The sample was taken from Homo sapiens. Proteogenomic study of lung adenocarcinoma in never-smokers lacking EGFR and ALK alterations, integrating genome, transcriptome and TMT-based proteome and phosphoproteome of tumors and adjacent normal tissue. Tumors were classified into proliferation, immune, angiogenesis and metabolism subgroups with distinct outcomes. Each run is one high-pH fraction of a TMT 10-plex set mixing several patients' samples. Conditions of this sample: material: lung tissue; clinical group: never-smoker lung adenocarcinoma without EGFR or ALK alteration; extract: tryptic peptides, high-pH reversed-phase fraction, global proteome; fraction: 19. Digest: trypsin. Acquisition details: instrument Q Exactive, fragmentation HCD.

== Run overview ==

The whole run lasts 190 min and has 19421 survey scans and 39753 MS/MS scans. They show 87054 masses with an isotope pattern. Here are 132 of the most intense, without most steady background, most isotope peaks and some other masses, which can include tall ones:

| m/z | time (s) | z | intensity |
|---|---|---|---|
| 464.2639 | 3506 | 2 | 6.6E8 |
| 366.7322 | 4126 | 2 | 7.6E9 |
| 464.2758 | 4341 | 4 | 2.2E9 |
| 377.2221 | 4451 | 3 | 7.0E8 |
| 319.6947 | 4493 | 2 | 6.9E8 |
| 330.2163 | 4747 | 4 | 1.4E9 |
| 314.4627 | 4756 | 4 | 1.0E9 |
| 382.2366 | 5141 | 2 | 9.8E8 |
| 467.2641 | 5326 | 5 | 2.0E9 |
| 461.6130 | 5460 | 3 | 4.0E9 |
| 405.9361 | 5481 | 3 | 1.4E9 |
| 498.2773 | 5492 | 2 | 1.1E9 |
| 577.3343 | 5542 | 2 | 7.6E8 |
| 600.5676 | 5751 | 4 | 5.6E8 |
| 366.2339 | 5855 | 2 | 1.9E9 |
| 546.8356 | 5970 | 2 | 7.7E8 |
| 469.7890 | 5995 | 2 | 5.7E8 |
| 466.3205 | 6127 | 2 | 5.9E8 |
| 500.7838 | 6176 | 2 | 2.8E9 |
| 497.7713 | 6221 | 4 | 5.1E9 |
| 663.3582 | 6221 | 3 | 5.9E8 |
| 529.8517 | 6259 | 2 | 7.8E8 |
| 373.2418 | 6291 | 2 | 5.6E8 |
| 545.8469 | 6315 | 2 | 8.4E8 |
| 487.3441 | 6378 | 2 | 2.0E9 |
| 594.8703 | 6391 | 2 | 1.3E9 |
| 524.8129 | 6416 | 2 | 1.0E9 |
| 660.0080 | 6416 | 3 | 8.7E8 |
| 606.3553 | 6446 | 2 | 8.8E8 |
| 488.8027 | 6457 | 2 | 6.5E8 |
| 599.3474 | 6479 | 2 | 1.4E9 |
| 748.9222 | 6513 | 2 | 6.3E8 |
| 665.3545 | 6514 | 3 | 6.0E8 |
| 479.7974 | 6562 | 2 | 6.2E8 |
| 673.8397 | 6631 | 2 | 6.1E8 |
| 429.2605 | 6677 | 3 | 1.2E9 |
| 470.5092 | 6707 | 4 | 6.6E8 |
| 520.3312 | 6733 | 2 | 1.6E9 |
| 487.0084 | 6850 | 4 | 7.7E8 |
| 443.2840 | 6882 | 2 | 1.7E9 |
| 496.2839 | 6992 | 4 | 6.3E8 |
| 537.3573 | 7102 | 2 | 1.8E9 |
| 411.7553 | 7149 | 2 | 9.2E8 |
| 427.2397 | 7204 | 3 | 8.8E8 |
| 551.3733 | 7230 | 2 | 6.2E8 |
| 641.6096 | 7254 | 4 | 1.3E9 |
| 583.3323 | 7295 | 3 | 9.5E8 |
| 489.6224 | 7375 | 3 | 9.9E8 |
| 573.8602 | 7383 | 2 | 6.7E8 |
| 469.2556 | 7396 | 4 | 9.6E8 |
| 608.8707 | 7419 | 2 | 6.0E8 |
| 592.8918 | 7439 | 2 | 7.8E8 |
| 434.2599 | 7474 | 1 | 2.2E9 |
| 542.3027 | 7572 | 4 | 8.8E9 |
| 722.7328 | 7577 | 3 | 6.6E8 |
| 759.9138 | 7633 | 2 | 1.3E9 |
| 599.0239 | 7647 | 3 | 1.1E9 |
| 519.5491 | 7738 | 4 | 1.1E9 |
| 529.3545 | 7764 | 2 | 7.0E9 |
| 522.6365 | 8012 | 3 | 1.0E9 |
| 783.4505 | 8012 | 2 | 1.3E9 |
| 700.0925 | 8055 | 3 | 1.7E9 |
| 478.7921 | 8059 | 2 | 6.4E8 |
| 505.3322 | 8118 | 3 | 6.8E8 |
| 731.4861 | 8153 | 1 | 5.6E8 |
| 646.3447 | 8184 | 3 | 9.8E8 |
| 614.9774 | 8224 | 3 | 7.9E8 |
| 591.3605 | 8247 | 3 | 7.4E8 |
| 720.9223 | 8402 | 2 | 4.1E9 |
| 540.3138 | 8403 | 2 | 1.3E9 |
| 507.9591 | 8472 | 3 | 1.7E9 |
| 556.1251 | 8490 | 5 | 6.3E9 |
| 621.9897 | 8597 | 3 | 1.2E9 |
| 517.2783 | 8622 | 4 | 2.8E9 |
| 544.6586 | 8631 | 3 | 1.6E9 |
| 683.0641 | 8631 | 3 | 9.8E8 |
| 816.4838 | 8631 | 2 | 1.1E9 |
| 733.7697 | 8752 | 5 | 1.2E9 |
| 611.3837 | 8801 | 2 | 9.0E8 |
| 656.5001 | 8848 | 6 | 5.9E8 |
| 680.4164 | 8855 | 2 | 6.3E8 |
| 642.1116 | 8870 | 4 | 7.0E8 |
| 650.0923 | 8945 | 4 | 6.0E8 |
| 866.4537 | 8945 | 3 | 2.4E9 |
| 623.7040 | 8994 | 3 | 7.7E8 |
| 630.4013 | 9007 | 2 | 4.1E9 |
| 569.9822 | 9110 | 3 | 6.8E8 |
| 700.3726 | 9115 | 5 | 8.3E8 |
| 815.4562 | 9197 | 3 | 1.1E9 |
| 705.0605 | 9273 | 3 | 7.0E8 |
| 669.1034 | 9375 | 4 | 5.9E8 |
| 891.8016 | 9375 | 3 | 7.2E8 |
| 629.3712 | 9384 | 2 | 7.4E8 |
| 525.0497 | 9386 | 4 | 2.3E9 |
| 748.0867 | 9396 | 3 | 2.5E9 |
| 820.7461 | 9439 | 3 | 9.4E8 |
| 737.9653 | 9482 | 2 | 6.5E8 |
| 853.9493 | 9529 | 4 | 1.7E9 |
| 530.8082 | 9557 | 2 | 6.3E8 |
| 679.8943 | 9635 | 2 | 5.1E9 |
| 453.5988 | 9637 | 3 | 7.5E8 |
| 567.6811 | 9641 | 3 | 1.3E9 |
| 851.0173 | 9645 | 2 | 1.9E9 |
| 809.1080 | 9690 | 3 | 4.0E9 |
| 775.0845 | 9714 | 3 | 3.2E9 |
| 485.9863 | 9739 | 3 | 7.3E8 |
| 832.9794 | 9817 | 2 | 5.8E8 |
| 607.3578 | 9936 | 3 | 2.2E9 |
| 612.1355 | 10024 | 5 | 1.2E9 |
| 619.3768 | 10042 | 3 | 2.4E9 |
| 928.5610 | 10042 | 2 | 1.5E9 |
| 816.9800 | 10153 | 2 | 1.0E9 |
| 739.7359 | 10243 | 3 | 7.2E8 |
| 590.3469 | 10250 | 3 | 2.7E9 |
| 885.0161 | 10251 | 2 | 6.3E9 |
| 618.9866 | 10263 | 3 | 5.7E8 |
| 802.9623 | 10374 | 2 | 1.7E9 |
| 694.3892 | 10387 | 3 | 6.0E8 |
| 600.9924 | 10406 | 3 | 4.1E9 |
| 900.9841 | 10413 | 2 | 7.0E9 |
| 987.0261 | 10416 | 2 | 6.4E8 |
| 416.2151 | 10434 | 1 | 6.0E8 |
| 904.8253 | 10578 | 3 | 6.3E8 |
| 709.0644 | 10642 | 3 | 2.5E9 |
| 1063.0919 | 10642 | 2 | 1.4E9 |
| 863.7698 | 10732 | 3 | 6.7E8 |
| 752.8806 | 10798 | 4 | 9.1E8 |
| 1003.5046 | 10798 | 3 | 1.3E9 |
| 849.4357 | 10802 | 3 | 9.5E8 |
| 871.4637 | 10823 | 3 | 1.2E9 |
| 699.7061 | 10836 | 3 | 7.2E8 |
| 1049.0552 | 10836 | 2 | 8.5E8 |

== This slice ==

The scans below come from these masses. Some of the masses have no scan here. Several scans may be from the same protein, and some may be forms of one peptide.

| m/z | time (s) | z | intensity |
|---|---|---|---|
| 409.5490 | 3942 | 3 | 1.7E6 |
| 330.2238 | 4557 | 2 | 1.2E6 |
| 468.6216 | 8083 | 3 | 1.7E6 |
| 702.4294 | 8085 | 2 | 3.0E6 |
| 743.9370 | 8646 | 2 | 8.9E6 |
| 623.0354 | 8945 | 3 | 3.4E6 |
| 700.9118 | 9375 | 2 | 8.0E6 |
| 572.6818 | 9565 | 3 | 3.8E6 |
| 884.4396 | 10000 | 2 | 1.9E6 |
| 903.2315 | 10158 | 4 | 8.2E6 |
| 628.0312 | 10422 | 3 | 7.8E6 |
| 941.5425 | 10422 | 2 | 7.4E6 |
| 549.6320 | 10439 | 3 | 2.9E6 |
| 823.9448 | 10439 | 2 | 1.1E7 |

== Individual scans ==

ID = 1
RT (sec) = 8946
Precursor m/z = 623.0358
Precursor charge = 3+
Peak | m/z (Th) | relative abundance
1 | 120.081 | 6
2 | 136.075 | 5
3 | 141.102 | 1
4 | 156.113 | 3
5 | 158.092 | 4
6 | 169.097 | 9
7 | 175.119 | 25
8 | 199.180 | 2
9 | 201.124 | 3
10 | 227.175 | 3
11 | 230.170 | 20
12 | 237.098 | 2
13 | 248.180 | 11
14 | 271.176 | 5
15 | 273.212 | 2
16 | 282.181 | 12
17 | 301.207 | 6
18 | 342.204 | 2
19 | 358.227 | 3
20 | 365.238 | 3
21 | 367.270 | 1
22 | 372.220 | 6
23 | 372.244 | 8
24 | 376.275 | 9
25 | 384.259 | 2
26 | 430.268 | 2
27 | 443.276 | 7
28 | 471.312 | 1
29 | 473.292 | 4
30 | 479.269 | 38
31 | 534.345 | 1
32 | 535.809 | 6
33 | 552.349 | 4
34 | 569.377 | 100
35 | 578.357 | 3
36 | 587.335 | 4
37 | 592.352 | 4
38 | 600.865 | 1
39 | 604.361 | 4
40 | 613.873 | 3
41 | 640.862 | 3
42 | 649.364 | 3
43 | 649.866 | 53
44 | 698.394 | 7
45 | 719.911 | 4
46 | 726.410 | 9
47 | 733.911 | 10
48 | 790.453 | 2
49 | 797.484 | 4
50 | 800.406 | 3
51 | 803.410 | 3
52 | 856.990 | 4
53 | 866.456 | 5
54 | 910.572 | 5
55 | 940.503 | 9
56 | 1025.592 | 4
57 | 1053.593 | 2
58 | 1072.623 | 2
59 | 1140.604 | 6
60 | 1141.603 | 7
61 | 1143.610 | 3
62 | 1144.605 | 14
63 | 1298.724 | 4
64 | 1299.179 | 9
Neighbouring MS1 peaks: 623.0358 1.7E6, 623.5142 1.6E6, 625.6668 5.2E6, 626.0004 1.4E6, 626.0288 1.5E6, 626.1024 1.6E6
ID: [TMT6plex]-AATNRVDILDPALLR 99%
Source protein: 26S proteasome regulatory subunit 6A (PSMC3, P17980)
Peaks accounted for: {"internal PA-CO": 141.102, "y1-NH3": 158.092, "internal PA": 169.097, "y1": 175.119, "internal IL-CO": 199.180, "internal IL": 227.175, "tag ion": 230.170, "y2-NH3": 271.176, "a1": 273.212, "internal PAL": 282.181, "b1": 301.207, "internal DIL": 342.204, "b5++": 372.220, "b2": 372.244, "y3-NH3": 384.259, "b3": 473.292, "b7++": 479.269, "b8++": 535.809, "y5-NH3": 552.349, "y5": 569.377, "b4": 587.335, "b9++": 592.352, "b10-H2O++": 640.862, "b10++": 649.866, "b11++": 698.394, "b5-NH3": 726.410, "b12++": 733.911, "b13++": 790.453, "y7": 797.484, "y8": 910.572, "b7-NH3": 940.503, "y9": 1025.592, "b8-NH3": 1053.593, "b10": 1298.724}

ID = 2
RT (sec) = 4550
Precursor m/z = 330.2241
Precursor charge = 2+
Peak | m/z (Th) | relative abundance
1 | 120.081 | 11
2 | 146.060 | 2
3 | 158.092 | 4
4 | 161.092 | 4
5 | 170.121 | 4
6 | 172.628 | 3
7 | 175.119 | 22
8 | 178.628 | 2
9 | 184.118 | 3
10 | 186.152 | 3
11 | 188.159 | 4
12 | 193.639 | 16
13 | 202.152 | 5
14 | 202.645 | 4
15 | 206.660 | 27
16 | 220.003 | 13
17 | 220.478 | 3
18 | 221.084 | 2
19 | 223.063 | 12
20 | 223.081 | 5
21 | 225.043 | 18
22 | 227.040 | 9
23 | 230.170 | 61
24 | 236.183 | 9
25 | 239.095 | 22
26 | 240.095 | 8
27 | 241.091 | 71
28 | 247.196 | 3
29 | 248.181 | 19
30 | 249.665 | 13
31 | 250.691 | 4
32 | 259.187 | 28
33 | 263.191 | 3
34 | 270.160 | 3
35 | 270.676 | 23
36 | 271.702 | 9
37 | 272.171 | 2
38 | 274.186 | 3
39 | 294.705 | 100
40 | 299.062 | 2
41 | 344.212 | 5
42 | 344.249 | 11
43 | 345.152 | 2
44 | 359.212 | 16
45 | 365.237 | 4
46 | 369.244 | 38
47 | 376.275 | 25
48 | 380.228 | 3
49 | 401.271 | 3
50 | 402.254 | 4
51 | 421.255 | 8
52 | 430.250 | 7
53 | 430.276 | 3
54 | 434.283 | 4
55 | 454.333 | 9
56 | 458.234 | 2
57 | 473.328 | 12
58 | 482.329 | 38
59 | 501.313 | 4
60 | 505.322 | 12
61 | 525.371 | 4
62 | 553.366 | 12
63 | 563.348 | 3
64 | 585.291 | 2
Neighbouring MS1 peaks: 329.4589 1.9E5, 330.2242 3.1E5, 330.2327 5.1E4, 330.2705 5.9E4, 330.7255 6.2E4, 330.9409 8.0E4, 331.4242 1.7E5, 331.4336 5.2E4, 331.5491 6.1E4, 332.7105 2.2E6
ID: no peptide assigned

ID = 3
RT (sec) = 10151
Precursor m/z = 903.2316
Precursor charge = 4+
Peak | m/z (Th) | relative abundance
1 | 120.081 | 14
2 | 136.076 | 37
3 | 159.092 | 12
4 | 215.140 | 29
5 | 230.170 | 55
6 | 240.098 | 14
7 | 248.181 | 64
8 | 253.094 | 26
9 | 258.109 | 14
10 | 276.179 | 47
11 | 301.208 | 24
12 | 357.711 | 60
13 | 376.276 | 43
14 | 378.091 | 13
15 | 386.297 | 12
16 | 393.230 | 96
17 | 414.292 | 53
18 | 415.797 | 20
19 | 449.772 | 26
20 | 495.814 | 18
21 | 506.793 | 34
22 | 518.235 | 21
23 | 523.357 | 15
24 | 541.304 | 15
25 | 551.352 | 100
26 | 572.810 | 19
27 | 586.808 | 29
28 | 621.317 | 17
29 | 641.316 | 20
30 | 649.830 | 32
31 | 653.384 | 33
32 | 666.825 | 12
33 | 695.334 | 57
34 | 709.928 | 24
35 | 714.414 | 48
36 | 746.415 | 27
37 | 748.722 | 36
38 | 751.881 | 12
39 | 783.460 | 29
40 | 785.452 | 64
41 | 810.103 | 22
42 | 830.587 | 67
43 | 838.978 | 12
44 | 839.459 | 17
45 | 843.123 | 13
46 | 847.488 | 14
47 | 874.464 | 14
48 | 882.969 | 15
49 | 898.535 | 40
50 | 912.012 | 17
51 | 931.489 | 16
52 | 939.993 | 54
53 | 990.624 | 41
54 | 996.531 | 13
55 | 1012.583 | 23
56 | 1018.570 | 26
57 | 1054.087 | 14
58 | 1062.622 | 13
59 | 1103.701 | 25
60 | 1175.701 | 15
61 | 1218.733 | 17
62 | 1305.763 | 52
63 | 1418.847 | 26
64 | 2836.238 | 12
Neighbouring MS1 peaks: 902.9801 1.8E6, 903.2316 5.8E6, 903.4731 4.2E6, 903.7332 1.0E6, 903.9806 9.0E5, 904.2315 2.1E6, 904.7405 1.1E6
ID: [TMT6plex]-AIHYALNC[Carbamidomethyl]C[Carbamidomethyl]GLAGGVEQFISDIC[Carbamidomethyl]PK[TMT6plex]K[TMT6plex] with an M+1 precursor 99%
Source protein: CD9 antigen (CD9, P21926)
Peaks accounted for: {"imm. F": 120.081, "imm. Y": 136.076, "tag ion": 230.170, "internal EQ-H2O": 240.098, "internal EQ": 258.109, "b3++": 276.179, "b1": 301.208, "b4++": 357.711, "y1": 376.276, "internal C[Carbamidomethyl]C[Carbamidomethyl]G": 378.091, "a2": 386.297, "b5++": 393.230, "b2": 414.292, "y3++": 415.797, "b6++": 449.772, "y4++": 495.814, "b7++": 506.793, "a3": 523.357, "b3": 551.352, "b8++": 586.808, "y7++": 653.384, "b9++": 666.825, "b10++": 695.334, "y8++": 709.928, "b4": 714.414, "b11++": 751.881, "y9++": 783.460, "b5": 785.452, "y3": 830.587, "y10-NH3++": 838.978, "y10++": 847.488, "b6": 898.535, "y11++": 912.012, "y4": 990.624, "b7": 1012.583, "y14++": 1018.570, "y15++": 1054.087, "y5": 1103.701, "y6": 1218.733, "y7": 1305.763, "y8": 1418.847}

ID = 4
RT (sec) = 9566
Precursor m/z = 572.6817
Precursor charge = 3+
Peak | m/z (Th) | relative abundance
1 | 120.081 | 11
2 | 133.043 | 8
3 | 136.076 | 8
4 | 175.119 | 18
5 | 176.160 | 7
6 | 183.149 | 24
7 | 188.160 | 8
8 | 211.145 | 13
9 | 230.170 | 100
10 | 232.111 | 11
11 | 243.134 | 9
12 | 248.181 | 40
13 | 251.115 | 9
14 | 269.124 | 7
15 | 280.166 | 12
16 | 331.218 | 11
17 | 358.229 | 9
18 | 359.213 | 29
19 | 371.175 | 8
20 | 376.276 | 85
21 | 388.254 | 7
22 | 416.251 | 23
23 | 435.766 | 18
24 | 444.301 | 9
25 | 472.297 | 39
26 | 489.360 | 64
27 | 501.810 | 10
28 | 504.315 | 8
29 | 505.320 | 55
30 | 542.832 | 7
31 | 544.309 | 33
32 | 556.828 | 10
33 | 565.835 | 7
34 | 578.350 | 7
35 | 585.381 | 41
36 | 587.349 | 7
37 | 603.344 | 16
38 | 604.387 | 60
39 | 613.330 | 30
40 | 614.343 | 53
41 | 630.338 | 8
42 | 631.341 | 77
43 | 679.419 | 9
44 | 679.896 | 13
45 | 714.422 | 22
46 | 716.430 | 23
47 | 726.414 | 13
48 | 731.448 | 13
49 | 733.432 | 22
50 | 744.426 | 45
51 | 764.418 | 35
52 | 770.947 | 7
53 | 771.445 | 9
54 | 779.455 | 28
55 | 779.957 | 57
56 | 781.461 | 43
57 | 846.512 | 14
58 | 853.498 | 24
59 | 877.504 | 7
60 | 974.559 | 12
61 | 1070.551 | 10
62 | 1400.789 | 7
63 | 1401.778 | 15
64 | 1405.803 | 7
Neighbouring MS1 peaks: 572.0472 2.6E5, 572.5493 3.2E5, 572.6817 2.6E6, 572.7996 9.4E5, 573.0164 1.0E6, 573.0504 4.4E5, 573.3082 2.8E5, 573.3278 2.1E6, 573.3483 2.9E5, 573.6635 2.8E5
ID: [TMT6plex]-ELIERLEDLK[TMT6plex] 99%
Source protein: Calcium uniporter protein, mitochondrial (MCU, Q8NE86)
Peaks accounted for: {"tag ion": 230.170, "a1": 331.218, "b1": 359.213, "y1": 376.276, "b5++": 435.766, "a2": 444.301, "b2": 472.297, "y2": 489.360, "y6++": 501.810, "b7++": 556.828, "b3": 585.381, "y3": 604.387, "b8++": 614.343, "y9++": 679.419, "b4": 714.422, "y4": 733.432, "y5": 846.512, "b5-NH3": 853.498}
Likely co-fragmented peptide: [TMT6plex]-WQSIPLC[Carbamidomethyl]VEK[TMT6plex], 3+, precursor 573.33. Ions: y2 505.320, b2 544.309, b3 631.341, b4 744.426, y4 764.418, y5 877.504, y6 974.559

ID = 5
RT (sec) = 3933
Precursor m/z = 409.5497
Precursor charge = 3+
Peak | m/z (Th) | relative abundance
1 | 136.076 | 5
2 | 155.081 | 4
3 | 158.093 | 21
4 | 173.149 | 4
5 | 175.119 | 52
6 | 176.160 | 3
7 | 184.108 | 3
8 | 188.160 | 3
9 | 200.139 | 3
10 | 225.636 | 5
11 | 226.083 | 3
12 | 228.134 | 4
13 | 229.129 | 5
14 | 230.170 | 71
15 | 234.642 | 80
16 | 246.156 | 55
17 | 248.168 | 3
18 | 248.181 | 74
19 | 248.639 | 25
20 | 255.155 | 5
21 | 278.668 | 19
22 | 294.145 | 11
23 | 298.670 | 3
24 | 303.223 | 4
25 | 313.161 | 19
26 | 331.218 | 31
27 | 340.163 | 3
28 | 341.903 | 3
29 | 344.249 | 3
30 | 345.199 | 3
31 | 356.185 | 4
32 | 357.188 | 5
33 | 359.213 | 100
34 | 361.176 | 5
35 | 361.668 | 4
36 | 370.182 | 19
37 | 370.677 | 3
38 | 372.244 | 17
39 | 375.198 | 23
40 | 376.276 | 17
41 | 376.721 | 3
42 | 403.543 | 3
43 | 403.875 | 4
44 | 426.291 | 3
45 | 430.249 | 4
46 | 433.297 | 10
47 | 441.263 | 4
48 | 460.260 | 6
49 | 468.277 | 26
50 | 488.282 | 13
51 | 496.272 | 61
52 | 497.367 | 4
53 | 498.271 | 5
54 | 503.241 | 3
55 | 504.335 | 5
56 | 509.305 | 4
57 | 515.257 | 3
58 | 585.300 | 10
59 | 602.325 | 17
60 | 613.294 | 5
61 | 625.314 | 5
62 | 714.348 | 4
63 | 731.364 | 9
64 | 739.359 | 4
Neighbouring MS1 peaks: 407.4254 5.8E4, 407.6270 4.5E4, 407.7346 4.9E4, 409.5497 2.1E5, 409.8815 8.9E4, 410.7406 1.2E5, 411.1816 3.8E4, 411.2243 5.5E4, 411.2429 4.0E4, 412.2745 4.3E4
ID: [TMT6plex]-EHENLEAR 99%
Source protein: Junctional cadherin 5-associated protein (JCAD, Q9P266)
Peaks accounted for: {"y1-NH3": 158.093, "y1": 175.119, "internal NL-CO": 200.139, "internal NL": 228.134, "y2-NH3": 229.129, "tag ion": 230.170, "y2": 246.156, "b2++": 248.639, "b3++": 313.161, "a1": 331.218, "y3-H2O": 357.188, "b1": 359.213, "b4-H2O++": 361.176, "b4-NH3++": 361.668, "b4++": 370.182, "y3": 375.198, "parent-H2O+++": 403.543, "parent-NH3+++": 403.875, "a2": 468.277, "y4": 488.282, "b2": 496.272, "y5-NH3": 585.300, "y5": 602.325, "b3": 625.314, "y6-NH3": 714.348, "y6": 731.364, "b4": 739.359}

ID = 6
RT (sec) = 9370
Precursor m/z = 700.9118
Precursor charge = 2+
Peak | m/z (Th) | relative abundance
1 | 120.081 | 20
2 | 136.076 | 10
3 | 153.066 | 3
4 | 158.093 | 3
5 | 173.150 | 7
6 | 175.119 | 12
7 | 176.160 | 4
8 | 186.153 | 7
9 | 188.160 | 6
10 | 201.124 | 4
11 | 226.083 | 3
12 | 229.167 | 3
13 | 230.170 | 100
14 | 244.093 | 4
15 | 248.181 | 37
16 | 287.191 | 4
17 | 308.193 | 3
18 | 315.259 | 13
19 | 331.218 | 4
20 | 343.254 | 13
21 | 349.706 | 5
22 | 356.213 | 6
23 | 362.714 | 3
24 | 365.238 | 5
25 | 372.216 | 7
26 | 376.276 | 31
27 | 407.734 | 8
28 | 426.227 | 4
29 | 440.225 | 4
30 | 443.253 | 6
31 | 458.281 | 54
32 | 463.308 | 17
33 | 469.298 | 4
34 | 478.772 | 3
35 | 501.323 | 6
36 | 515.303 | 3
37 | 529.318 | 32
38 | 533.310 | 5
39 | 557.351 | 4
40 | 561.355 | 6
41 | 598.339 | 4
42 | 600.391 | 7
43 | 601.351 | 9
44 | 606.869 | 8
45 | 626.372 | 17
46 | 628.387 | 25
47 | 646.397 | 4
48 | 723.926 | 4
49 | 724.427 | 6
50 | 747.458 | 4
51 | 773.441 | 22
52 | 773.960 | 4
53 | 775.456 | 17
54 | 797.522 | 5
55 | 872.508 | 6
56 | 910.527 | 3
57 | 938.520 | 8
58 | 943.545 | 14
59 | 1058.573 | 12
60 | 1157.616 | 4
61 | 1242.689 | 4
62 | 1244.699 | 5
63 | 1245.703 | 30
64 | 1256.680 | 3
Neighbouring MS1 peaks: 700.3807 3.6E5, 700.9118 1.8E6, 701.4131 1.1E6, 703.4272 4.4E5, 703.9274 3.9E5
ID: [TMT6plex]-IDAVFYSK[TMT6plex] 99%
Source protein: Macrophage metalloelastase (MMP12, P39900)
Peaks accounted for: {"imm. F": 120.081, "imm. Y": 136.076, "tag ion": 230.170, "a1": 315.259, "b1": 343.254, "y1": 376.276, "b2": 458.281, "y2": 463.308, "a3": 501.323, "b3": 529.318, "a4": 600.391, "y3": 626.372, "b4": 628.387, "a5": 747.458, "y4": 773.441, "b5": 775.456, "y5": 872.508, "a6": 910.527, "b6": 938.520, "y6": 943.545, "y7": 1058.573}

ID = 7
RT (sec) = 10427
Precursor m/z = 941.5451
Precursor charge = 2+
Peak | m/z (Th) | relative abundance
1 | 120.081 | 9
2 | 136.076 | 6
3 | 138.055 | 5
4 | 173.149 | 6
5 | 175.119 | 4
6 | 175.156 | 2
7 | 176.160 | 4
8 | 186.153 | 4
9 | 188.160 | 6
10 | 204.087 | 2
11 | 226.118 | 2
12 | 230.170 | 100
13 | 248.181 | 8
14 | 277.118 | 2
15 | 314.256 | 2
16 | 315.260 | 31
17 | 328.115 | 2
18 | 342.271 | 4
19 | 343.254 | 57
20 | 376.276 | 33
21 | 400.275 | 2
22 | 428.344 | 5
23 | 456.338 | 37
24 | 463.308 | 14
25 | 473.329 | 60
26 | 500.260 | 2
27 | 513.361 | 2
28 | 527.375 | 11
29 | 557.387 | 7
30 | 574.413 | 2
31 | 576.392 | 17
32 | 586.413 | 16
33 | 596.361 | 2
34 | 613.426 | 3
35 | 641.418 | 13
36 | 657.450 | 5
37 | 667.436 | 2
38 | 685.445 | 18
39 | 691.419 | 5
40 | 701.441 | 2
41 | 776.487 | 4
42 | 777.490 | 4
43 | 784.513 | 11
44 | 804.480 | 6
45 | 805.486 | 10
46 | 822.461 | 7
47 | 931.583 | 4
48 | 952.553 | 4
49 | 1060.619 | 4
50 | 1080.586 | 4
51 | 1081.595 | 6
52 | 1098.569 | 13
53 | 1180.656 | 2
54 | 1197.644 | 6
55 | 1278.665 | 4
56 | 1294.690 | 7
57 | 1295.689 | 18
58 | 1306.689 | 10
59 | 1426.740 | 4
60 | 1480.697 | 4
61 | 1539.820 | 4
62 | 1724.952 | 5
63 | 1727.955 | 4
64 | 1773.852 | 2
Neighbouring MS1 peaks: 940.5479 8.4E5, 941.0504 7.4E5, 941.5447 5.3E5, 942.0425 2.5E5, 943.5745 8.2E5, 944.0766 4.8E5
ID: [TMT6plex]-IITQVFEMDISK[TMT6plex] 99%
Source protein: TBC1 domain family member 4 (TBC1D4, O60343)
Peaks accounted for: {"imm. F": 120.081, "tag ion": 230.170, "internal FE": 277.118, "a1": 315.260, "b1": 343.254, "y1": 376.276, "a2": 428.344, "b2": 456.338, "y2": 463.308, "b3": 557.387, "y3": 576.392, "a4": 657.450, "b4-H2O": 667.436, "b4": 685.445, "y4": 691.419, "b5": 784.513, "y5": 822.461, "b6": 931.583, "b7": 1060.619, "y7": 1098.569, "y8": 1197.644, "b9": 1306.689, "y10": 1426.740, "y11": 1539.820}

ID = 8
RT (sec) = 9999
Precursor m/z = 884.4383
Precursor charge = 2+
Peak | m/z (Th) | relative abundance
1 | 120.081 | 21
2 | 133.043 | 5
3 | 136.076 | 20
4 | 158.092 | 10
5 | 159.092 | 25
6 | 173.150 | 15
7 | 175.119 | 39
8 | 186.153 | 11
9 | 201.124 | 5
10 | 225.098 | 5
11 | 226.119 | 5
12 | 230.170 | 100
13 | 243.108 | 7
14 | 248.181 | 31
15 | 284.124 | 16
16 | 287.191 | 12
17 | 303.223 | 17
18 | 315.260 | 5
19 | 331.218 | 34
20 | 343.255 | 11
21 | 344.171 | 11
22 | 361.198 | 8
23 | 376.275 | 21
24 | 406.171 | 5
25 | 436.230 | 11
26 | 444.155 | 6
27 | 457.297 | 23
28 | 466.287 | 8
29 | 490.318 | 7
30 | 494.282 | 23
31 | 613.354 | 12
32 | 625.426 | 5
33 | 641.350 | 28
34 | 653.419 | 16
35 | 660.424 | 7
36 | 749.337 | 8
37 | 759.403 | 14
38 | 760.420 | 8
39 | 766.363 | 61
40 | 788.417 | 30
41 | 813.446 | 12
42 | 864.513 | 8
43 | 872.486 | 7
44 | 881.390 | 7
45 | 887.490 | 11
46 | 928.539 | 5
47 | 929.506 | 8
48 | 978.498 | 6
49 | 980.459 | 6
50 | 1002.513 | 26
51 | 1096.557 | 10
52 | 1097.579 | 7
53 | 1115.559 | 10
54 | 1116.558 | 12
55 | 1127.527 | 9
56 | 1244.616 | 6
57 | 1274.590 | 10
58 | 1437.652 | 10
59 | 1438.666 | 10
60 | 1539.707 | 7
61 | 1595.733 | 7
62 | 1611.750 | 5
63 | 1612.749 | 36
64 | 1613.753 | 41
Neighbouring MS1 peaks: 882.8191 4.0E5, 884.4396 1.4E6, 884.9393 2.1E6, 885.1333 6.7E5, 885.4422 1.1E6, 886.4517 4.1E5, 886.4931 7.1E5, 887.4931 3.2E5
ID: [TMT6plex]-TYFFVDNQYWR 99%
Source protein: Macrophage metalloelastase (MMP12, P39900)
Peaks accounted for: {"imm. F": 120.081, "imm. Y": 136.076, "y1-NH3": 158.092, "imm. W": 159.092, "y1": 175.119, "tag ion": 230.170, "internal NQ": 243.108, "a1": 303.223, "b1": 331.218, "y2-NH3": 344.171, "y2": 361.198, "internal NQY": 406.171, "a2": 466.287, "b2": 494.282, "a3": 613.354, "b3": 641.350, "y5-NH3": 749.337, "a4": 760.420, "y5": 766.363, "b4": 788.417, "y6": 881.390, "b5": 887.490, "y7": 980.459, "b6": 1002.513, "b7": 1116.558, "y8": 1127.527, "b8": 1244.616, "y9": 1274.590, "y10": 1437.652, "y10 isotope": 1438.666}

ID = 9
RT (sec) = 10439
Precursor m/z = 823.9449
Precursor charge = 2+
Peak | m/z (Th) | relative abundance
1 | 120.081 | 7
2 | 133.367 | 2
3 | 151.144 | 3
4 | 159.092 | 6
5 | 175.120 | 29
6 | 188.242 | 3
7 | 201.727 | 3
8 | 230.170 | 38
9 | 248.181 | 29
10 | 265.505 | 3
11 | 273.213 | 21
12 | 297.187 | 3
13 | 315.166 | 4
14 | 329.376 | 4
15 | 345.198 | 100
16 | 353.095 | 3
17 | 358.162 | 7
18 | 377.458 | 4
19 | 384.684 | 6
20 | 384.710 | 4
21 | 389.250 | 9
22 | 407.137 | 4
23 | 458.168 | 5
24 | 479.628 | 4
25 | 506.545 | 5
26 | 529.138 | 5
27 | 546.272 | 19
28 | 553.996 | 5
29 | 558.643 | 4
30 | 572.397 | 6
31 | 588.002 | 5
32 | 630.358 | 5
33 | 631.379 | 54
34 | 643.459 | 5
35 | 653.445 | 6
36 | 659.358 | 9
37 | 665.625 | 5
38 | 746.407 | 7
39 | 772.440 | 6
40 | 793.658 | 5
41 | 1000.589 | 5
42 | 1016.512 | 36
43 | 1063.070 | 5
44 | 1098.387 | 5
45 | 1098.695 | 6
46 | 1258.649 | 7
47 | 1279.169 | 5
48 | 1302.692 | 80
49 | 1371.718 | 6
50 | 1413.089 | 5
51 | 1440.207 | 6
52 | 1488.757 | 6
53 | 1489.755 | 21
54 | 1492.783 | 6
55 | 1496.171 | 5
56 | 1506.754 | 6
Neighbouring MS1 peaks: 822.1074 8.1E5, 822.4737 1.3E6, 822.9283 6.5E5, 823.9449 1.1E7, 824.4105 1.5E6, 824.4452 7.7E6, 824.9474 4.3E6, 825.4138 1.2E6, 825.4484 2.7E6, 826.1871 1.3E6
ID: [TMT6plex]-N[Deamidated]SNILEDLETLR 99%
Source protein: Coatomer subunit delta (ARCN1, P48444)
Peaks accounted for: {"y1": 175.120, "tag ion": 230.170, "internal SNI": 315.166, "b1": 345.198, "internal LED": 358.162, "y3": 389.250, "b3": 546.272, "y5": 631.379, "b4": 659.358, "y6": 746.407, "b5": 772.440, "b7": 1016.512, "b9": 1258.649, "y11": 1302.692}

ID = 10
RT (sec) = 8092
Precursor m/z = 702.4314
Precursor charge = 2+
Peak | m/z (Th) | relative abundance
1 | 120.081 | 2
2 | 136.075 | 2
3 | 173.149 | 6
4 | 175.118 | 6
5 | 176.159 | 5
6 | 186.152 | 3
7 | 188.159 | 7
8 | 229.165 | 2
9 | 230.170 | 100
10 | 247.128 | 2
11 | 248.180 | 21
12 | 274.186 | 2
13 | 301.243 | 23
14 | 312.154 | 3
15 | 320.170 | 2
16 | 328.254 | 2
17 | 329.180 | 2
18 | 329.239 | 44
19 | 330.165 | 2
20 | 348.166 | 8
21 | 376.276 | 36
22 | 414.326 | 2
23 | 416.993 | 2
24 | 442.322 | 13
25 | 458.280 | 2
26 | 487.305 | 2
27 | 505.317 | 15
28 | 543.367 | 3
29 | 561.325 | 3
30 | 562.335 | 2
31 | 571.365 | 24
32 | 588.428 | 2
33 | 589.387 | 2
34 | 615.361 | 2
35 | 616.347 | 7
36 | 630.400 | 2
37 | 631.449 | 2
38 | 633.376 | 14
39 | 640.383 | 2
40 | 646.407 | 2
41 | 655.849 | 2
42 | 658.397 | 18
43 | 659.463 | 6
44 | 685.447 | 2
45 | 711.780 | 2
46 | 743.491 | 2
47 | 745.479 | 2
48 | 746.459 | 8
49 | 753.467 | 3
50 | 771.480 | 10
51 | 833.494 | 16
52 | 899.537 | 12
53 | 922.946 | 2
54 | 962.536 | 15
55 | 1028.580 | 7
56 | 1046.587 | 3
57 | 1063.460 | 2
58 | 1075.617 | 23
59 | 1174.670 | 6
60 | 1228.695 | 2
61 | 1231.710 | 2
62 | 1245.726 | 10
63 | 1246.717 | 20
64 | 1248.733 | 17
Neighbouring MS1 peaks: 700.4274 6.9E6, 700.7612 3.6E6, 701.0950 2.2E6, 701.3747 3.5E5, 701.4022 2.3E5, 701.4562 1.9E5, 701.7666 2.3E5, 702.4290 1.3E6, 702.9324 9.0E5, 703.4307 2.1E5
ID: [TMT6plex]-VIESLQEK[TMT6plex] 99%
Source protein: Junctional cadherin 5-associated protein (JCAD, Q9P266)
Peaks accounted for: {"tag ion": 230.170, "a1": 301.243, "internal IES-H2O": 312.154, "internal SLQ": 329.180, "b1": 329.239, "internal IES": 330.165, "y1": 376.276, "a2": 414.326, "b2": 442.322, "y2-H2O": 487.305, "y2": 505.317, "a3": 543.367, "b3": 571.365, "y3-H2O": 615.361, "y3-NH3": 616.347, "a4": 630.400, "y3": 633.376, "b4-H2O": 640.383, "b4": 658.397, "y4": 746.459, "b5-H2O": 753.467, "b5": 771.480, "y5": 833.494, "b6": 899.537, "y6": 962.536, "b7": 1028.580, "y7": 1075.617}

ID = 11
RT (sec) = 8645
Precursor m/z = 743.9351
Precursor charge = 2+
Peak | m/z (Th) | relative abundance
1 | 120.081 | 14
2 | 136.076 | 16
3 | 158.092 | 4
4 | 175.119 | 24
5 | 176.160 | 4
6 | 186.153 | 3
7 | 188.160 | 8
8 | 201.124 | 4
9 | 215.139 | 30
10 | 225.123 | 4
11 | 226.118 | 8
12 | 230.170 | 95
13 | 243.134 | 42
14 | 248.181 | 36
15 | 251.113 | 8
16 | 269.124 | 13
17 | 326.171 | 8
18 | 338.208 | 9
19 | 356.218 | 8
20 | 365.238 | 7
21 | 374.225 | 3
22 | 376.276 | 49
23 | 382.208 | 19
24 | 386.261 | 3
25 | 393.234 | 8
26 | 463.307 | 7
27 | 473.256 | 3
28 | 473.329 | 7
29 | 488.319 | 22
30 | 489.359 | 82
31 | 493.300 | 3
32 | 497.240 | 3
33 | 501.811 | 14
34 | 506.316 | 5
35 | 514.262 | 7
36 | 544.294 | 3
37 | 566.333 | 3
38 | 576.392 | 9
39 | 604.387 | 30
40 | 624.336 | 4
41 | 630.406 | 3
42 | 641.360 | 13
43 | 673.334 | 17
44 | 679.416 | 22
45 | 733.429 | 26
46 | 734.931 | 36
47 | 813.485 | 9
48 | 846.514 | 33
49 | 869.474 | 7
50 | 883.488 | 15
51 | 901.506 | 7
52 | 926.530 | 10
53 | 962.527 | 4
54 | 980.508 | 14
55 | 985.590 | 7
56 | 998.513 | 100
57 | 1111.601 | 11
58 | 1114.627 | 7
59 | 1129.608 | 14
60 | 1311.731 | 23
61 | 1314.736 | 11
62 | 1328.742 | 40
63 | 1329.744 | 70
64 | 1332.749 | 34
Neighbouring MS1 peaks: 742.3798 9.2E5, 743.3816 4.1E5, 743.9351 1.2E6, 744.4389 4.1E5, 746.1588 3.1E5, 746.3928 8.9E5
Compared with scan 4, the neutral mass is about 229.17 Da lighter. Shared peaks include scan 4's y1, y2, y3, y4, y5, y6++ and y9++. Moved by the same mass: that scan's b2 to 243.134, b3 to 356.218.
ID: ELIERLEDLK[TMT6plex] 99%
Source protein: Calcium uniporter protein, mitochondrial (MCU, Q8NE86)
Peaks accounted for: {"a2": 215.139, "b2-H2O": 225.123, "tag ion": 230.170, "b2": 243.134, "b3-H2O": 338.208, "b3": 356.218, "y1": 376.276, "y2": 489.359, "y6-NH3++": 493.300, "y6++": 501.811, "internal RLED": 514.262, "y7++": 566.333, "y3": 604.387, "b5-NH3": 624.336, "b5": 641.360, "y9++": 679.416, "y4": 733.429, "parent-H2O++": 734.931, "y5": 846.514, "b7": 883.488, "b8-H2O": 980.508, "y6-NH3": 985.590, "b8": 998.513, "b9": 1111.601, "y7-NH3": 1114.627}

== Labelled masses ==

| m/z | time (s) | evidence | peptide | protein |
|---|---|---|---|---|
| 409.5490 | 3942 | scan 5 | [TMT6plex]-EHENLEAR | JCAD |
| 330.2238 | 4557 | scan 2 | not assigned | - |
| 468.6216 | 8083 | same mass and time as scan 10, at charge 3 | [TMT6plex]-VIESLQEK[TMT6plex] | JCAD |
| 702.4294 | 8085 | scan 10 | [TMT6plex]-VIESLQEK[TMT6plex] | JCAD |
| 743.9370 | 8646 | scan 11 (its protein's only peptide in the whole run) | ELIERLEDLK[TMT6plex] | MCU (rests on one peptide) |
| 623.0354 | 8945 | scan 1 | [TMT6plex]-AATNRVDILDPALLR | PSMC3 |
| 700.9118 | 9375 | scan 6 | [TMT6plex]-IDAVFYSK[TMT6plex] | MMP12 |
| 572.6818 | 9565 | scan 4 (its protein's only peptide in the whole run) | [TMT6plex]-ELIERLEDLK[TMT6plex] | MCU (rests on one peptide) |
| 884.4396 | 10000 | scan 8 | [TMT6plex]-TYFFVDNQYWR | MMP12 |
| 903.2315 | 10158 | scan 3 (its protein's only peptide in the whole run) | [TMT6plex]-AIHYALNC[Carbamidomethyl]C[Carbamidomethyl]GLAGGVEQFISDIC[Carbamidomethyl]PK[TMT6plex]K[TMT6plex] with an M+1 precursor | CD9 (rests on one peptide) |
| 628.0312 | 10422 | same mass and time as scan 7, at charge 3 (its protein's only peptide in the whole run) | [TMT6plex]-IITQVFEMDISK[TMT6plex] | TBC1D4 (rests on one peptide) |
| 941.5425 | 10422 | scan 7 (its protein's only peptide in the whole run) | [TMT6plex]-IITQVFEMDISK[TMT6plex] | TBC1D4 (rests on one peptide) |
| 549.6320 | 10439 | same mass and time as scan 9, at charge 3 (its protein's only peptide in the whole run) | [TMT6plex]-N[Deamidated]SNILEDLETLR | ARCN1 (rests on one peptide) |
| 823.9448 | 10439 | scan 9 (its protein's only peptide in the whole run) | [TMT6plex]-N[Deamidated]SNILEDLETLR | ARCN1 (rests on one peptide) |

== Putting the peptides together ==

- Scans 5 and 10: 2 peptides of Junctional cadherin 5-associated protein (JCAD, Q9P266). These scans cover residues 130-137 and 1239-1246 of its 1359 residues.
- Scans 6 and 8: 2 peptides of Macrophage metalloelastase (MMP12, P39900). These scans cover residues 392-402 and 429-436 of its 470 residues.